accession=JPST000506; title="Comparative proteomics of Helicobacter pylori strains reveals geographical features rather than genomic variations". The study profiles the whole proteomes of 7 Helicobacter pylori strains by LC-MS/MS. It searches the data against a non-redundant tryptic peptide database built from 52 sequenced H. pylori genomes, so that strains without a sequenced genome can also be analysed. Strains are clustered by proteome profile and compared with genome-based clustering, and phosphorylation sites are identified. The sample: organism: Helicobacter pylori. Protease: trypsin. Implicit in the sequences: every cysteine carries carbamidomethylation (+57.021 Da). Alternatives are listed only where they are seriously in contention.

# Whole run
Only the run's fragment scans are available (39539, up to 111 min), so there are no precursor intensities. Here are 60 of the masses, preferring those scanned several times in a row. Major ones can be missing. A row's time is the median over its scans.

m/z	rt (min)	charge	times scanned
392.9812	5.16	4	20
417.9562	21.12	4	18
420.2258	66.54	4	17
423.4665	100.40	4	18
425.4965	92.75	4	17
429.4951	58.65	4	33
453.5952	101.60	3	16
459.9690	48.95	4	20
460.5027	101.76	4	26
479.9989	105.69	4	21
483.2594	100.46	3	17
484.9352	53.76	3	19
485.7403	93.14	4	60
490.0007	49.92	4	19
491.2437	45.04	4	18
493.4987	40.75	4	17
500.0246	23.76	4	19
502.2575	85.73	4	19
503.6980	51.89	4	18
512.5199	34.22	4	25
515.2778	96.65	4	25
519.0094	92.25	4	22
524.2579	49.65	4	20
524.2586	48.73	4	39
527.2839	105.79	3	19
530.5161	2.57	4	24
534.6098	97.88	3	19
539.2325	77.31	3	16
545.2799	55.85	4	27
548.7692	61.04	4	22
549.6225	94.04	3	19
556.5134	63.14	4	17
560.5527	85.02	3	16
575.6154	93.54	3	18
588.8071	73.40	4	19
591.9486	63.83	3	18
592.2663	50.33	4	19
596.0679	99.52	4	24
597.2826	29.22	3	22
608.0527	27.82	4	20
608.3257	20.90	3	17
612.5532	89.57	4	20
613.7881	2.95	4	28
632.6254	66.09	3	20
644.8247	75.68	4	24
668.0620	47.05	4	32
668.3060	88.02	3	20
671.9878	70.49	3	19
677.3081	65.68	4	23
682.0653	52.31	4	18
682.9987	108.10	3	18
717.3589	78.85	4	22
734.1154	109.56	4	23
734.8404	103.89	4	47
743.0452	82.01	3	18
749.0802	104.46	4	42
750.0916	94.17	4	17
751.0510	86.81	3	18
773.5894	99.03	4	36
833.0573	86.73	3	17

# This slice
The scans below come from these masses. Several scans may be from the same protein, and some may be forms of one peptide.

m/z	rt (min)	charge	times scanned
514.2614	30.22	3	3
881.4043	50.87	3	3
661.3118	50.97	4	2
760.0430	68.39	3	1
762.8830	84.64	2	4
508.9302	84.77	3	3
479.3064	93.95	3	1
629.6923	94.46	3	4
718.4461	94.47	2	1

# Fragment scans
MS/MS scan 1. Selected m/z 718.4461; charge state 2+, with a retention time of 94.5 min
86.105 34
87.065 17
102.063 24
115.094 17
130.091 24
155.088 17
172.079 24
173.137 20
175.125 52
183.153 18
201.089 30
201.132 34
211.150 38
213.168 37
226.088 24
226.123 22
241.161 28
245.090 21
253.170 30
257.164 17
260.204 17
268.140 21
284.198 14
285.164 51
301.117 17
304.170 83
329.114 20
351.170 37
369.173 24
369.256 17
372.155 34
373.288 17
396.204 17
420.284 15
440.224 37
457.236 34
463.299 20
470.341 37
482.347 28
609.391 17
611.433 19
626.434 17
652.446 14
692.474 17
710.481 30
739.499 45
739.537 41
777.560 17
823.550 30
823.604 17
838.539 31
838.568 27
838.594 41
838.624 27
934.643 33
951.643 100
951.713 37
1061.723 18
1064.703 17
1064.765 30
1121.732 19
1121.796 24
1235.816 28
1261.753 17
Best hit: AENGLLVIRPLIK (prob. 99%)
Assigned peaks: 130.091 (y1-NH3), 201.089 (b2), 260.204 (y2), 284.198 (internal-GLL), 285.164 (internal-NGL), 301.117 (internal-ENG), 372.155 (b4), 373.288 (y3), 470.341 (y4), 482.347 (internal-LVIR), 609.391 (y5-NH3), 626.434 (y5), 739.537 (y6), 838.594 (y7), 934.643 (y8-NH3), 951.643 (y8), 1064.765 (y9), 1121.796 (y10), 1235.816 (y11)

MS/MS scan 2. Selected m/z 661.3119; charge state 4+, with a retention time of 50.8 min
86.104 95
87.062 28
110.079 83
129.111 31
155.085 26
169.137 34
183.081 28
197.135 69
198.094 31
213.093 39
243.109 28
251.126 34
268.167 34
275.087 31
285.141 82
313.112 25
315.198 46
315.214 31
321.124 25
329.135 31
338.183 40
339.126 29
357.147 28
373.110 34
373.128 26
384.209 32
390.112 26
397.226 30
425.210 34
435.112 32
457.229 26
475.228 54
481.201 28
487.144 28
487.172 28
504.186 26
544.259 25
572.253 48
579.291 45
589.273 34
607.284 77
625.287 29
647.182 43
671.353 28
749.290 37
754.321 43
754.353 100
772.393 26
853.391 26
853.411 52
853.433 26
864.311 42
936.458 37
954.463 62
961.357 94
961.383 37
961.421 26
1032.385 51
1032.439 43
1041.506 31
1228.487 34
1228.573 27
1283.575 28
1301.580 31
Best hit: EASSIHFVTSQNIPVAPDCNCPAK (prob. 90%)
Assigned peaks: 183.081 (b2-H2O), 268.167 (internal-PVA), 315.198 (y3), 338.183 (internal-SIH), 357.147 (b4-H2O), 373.110 (internal-PDC), 425.210 (internal-SSIH), 435.112 (internal-CNC), 475.228 (y4), 481.201 (y8^2), 572.253 (y5-NH3), 589.273 (y5), 607.284 (b6-H2O), 625.287 (b6), 647.182 (internal-PDCNC), 749.290 (y6), 754.353 (b7-H2O), 772.393 (b7), 853.411 (b8-H2O), 864.311 (y7), 954.463 (b9-H2O), 961.383 (y8), 1032.439 (y9), 1041.506 (b10-H2O), 1228.573 (y11), 1283.575 (b12-H2O), 1301.580 (b12)

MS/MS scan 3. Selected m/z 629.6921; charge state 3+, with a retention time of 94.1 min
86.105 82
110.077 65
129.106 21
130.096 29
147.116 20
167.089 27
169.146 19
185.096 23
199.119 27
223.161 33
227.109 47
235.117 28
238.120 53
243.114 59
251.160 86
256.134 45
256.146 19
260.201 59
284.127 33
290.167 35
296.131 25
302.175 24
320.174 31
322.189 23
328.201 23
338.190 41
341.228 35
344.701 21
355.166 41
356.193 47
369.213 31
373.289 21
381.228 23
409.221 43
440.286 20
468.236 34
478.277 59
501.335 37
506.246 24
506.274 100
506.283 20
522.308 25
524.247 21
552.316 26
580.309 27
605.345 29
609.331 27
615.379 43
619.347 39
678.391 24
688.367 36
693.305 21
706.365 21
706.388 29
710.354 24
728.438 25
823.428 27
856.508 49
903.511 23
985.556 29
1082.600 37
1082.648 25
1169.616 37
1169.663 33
Best hit: VPSAIHLSPEGALNGAIIK (prob. 99%)
Assigned peaks: 147.116 (y1), 260.201 (y2), 373.289 (y3), 501.335 (y5), 580.309 (b12^2), 605.345 (b6), 615.379 (y6), 728.438 (y7), 856.508 (y9), 985.556 (y10), 1082.600 (y11), 1169.663 (y12)

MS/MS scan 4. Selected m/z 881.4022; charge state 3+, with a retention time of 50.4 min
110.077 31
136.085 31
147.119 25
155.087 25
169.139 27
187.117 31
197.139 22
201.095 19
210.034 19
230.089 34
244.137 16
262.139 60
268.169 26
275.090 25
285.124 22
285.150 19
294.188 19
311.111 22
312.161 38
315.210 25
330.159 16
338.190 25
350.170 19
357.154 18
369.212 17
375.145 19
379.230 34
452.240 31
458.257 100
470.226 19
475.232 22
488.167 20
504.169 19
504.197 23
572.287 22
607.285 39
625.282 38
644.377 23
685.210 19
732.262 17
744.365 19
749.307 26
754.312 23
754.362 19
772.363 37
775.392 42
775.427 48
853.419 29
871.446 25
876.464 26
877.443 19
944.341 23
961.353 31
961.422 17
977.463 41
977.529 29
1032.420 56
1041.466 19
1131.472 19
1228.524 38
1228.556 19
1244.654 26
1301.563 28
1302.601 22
Same neutral mass as scan 2, in a different charge state and at about the same time. Recurring here: scan 2's b6, b12, y4, y6, y9 and y11.
Best hit: EASSIHFVTSQNIPVAPDCNCPAK (prob. 99%)
Assigned peaks: 201.095 (b2), 268.169 (internal-PVA), 315.210 (y3), 357.154 (b4-H2O), 375.145 (b4), 470.226 (b5-H2O), 475.232 (y4), 607.285 (b6-H2O), 625.282 (b6), 732.262 (y6-NH3), 744.365 (a7), 749.307 (y6), 754.362 (b7-H2O), 772.363 (b7), 853.419 (b8-H2O), 871.446 (b8), 944.341 (y8-NH3), 961.353 (y8), 1032.420 (y9), 1041.466 (b10-H2O), 1131.472 (y10), 1228.556 (y11), 1301.563 (b12)

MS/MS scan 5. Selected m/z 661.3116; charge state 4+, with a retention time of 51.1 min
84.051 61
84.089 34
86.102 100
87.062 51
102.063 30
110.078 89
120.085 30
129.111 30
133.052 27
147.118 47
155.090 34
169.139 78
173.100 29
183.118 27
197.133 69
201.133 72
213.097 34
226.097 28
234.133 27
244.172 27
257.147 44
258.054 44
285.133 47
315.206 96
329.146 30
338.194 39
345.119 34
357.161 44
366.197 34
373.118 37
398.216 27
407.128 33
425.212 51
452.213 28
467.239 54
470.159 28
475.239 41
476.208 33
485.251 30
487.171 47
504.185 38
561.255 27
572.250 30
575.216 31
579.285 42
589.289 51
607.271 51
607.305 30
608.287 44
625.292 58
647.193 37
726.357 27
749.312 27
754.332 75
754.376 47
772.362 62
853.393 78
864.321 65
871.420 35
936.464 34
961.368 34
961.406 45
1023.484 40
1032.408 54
The same precursor as scan 2 and at about the same time. The peaks in common include that scan's b6, y3, y4, y7 and y8.
Best hit: EASSIHFVTSQNIPVAPDCNCPAK (prob. 90%)
Assigned peaks: 147.118 (y1), 315.206 (y3), 373.118 (internal-PDC), 398.216 (internal-IHF), 425.212 (internal-SSIH), 475.239 (y4), 485.251 (internal-SIHF), 572.250 (y5-NH3), 589.289 (y5), 607.271 (b6-H2O), 625.292 (b6), 647.193 (internal-PDCNC), 749.312 (y6), 754.332 (b7-H2O), 772.362 (b7), 853.393 (b8-H2O), 864.321 (y7), 871.420 (b8), 961.368 (y8), 1032.408 (y9)

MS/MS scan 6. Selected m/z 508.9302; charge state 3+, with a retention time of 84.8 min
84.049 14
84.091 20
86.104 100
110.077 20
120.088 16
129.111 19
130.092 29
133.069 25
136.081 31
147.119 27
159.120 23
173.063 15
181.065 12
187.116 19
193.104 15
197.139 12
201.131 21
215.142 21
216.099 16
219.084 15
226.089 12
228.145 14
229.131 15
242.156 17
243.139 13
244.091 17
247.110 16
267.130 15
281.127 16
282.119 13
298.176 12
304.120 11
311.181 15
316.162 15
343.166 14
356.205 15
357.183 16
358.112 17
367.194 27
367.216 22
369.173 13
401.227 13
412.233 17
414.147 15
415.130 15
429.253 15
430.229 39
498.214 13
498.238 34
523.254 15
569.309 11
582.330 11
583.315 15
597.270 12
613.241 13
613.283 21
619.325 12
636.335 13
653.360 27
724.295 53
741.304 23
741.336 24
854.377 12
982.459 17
Best hit: LTTNLGALQDMGYK (prob. 99%)
Assigned peaks: 215.142 (b2), 298.176 (b3-H2O), 357.183 (internal-LQD), 367.194 (y3), 412.233 (b4-H2O), 430.229 (b4), 498.238 (y4), 582.330 (b6-H2O), 583.315 (b6-NH3), 613.283 (y5), 653.360 (b7-H2O), 724.295 (y6-NH3), 741.336 (y6), 854.377 (y7), 982.459 (y9)

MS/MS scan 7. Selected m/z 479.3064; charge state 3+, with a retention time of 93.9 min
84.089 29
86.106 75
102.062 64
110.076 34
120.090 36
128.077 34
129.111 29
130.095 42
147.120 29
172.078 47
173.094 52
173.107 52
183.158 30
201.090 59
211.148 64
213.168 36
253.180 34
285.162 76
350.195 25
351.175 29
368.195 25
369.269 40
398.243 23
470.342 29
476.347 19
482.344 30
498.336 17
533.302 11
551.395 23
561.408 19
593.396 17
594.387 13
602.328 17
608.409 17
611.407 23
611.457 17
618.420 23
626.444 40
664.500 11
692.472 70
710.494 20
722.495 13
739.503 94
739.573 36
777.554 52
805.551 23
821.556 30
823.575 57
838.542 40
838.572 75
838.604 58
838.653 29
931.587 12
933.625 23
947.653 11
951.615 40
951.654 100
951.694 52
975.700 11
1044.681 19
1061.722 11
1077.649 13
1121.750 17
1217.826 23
The same neutral mass as scan 1, at another charge. The peaks in common include scan 1's b2, y4, y5 and y8.
Best hit: AENGLLVIRPLIK (prob. 99%)
Assigned peaks: 147.120 (y1), 173.094 (a2), 201.090 (b2), 285.162 (internal-NGL), 369.269 (internal-VIR), 398.243 (internal-NGLL), 470.342 (y4), 476.347 (y8^2), 482.344 (internal-LVIR), 561.408 (y10^2), 618.420 (y11^2), 626.444 (y5), 722.495 (y6-NH3), 739.503 (y6), 821.556 (y7-NH3), 838.572 (y7), 951.654 (y8), 1121.750 (y10)

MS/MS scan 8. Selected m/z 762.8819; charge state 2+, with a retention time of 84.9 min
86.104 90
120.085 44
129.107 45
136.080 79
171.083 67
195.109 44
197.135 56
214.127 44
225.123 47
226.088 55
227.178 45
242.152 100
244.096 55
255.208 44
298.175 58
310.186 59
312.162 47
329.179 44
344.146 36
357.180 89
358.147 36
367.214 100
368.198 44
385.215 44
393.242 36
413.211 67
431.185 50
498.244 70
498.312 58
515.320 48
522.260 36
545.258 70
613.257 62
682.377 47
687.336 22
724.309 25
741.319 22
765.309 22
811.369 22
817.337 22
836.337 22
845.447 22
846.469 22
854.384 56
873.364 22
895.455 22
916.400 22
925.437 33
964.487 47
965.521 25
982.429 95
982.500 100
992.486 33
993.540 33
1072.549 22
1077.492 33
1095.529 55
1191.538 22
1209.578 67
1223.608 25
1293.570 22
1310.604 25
Same neutral mass as scan 6, in a different charge state and at about the same time. Shared peaks include that scan's y4, y6 and y7.
Best hit: LTTNLGALQDMGYK (prob. 99%)
Assigned peaks: 197.135 (b2-H2O), 242.152 (internal-LGA), 298.175 (b3-H2O), 310.186 (y2), 329.179 (internal-TNL), 413.211 (b4-NH3), 498.244 (y4), 613.257 (y5), 724.309 (y6-NH3), 741.319 (y6), 854.384 (y7), 895.455 (b9-NH3), 925.437 (y8), 964.487 (y9-H2O), 982.500 (y9), 1077.492 (y10-H2O), 1095.529 (y10), 1191.538 (y11-H2O), 1209.578 (y11), 1293.570 (y12-NH3), 1310.604 (y12)

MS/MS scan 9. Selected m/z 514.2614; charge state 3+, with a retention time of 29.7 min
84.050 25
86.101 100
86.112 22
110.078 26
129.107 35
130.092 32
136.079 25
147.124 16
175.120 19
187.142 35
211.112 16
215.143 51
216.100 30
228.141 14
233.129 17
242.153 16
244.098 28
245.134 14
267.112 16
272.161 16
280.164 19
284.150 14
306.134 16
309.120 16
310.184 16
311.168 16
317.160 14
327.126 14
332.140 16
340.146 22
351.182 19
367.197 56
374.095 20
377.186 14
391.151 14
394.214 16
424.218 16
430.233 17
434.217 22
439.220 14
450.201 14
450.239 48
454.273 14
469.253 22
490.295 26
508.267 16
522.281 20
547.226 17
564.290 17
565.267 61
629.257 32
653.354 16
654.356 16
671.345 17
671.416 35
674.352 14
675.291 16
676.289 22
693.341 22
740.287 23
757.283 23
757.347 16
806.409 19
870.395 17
Compared with scan 6, this peptide measures about 15.99 Da heavier. Shared peaks include that scan's b2, b4 and y3. Shifted by that mass: scan 6's y6 to 757.347.
Best hit: LTTNLGALQDM[Oxidation]GYK (prob. 99%)
Assigned peaks: 129.107 (y1-H2O), 130.092 (y1-NH3), 136.079 (imm Y), 187.142 (a2), 215.143 (b2), 242.153 (internal-LGA), 306.134 (y5-H2O^2), 310.184 (y2), 367.197 (y3), 430.233 (b4), 450.239 (y4-CH4SO), 508.267 (precursor-H2O^3), 565.267 (y5-CH4SO), 629.257 (y5), 653.354 (b7-H2O), 654.356 (b7-NH3), 740.287 (y6-NH3), 757.347 (y6), 806.409 (y7-CH4SO), 870.395 (y7)

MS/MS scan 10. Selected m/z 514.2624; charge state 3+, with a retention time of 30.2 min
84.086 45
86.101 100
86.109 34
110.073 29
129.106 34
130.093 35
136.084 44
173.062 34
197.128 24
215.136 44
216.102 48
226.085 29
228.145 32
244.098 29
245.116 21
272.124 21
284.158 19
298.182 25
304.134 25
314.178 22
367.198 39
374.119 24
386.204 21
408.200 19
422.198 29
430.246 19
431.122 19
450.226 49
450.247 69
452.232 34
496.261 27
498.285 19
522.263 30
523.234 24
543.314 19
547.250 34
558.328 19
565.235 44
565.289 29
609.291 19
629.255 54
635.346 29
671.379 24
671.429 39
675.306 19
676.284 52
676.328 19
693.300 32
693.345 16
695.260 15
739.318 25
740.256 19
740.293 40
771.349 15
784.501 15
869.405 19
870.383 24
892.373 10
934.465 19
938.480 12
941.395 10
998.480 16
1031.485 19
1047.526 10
Same precursor as scan 9. The peaks in common include that scan's b2, y3, y5 and y7.
Best hit: LTTNLGALQDM[Oxidation]GYK (prob. 90%)
Assigned peaks: 129.106 (y1-H2O), 197.128 (b2-H2O), 215.136 (b2), 298.182 (b3-H2O), 367.198 (y3), 386.204 (internal-TNLG), 430.246 (b4), 543.314 (b5), 547.250 (y10-H2O^2), 629.255 (y5), 671.379 (b7), 739.318 (y6-H2O), 740.293 (y6-NH3), 870.383 (y7), 934.465 (y9-CH4SO), 998.480 (y9)

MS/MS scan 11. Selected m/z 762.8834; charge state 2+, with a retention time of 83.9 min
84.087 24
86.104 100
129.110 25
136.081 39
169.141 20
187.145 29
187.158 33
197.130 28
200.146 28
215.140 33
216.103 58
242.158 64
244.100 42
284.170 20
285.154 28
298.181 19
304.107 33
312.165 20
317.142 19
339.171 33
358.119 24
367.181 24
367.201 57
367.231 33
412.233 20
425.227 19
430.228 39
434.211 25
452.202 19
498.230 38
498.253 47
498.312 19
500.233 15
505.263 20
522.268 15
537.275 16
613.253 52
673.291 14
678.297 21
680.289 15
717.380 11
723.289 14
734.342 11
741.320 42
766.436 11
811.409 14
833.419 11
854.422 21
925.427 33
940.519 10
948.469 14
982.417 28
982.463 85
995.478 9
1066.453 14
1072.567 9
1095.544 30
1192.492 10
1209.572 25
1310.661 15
The same precursor as scan 8. Shared peaks include scan 8's y5, y6, y8, y10 and y11.
Best hit: LTTNLGALQDMGYK (prob. 99%)
Assigned peaks: 187.145 (a2), 197.130 (b2-H2O), 215.140 (b2), 285.154 (internal-NLG), 298.181 (b3-H2O), 317.142 (internal-TTN), 367.201 (y3), 412.233 (b4-H2O), 430.228 (b4), 498.230 (y4), 613.253 (y5), 723.289 (y6-H2O), 741.320 (y6), 766.436 (b8-H2O), 854.422 (y7), 925.427 (y8), 982.463 (y9), 1095.544 (y10), 1209.572 (y11), 1310.661 (y12)

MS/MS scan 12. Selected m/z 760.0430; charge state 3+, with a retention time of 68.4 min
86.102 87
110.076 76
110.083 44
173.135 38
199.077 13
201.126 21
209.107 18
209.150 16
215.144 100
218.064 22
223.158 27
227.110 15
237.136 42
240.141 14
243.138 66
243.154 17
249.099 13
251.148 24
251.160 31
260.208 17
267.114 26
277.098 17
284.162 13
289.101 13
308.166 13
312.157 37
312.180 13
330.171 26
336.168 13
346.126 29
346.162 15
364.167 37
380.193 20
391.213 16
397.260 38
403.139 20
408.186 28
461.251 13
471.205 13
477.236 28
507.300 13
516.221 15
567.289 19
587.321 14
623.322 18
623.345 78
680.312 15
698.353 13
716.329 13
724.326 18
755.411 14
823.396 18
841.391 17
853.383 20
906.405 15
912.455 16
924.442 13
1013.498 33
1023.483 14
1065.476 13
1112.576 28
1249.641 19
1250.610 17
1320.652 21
Best hit: IESLGCANIAHVTASMPEHLK (prob. 99%)
Assigned peaks: 215.144 (a2), 243.138 (b2), 289.101 (internal-GCA), 308.166 (internal-AHV), 312.157 (b3-H2O), 312.180 (y5^2), 330.171 (b3), 364.167 (internal-PEH), 380.193 (internal-EHL), 397.260 (y3), 403.139 (internal-GCAN), 623.345 (y5), 823.396 (y7-H2O), 841.391 (y7), 912.455 (y8), 1013.498 (y9), 1112.576 (y10), 1249.641 (y11), 1320.652 (y12)

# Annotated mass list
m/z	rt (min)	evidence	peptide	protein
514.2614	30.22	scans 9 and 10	LTTNLGALQDM[Oxidation]GYK	edd
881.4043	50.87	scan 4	EASSIHFVTSQNIPVAPDCNCPAK	tRNA 2-thiocytidine(32) synthetase TtcA (A0A0B2EHT0)
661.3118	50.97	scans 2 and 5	EASSIHFVTSQNIPVAPDCNCPAK	tRNA 2-thiocytidine(32) synthetase TtcA (A0A0B2EHT0)
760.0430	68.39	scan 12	IESLGCANIAHVTASMPEHLK	edd
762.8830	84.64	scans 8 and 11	LTTNLGALQDMGYK	edd
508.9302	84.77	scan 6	LTTNLGALQDMGYK	edd
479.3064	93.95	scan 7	AENGLLVIRPLIK	tRNA 2-thiocytidine(32) synthetase TtcA (A0A0B2EHT0)
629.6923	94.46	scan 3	VPSAIHLSPEGALNGAIIK	edd
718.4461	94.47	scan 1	AENGLLVIRPLIK	tRNA 2-thiocytidine(32) synthetase TtcA (A0A0B2EHT0)

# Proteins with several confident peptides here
- Scans 1, 2, 4, 5 and 7: 2 peptides of tRNA 2-thiocytidine(32) synthetase TtcA (RGC53_07425, A0A0B2EHT0). These scans cover residues 163-175 and 178-201 of its 253 residues.
- Scans 3, 6, 8, 9, 10, 11 and 12: 3 peptides of Phosphogluconate dehydratase (edd, P56111). These scans cover residues 37-57, 489-502 and 518-536 of its 608 residues.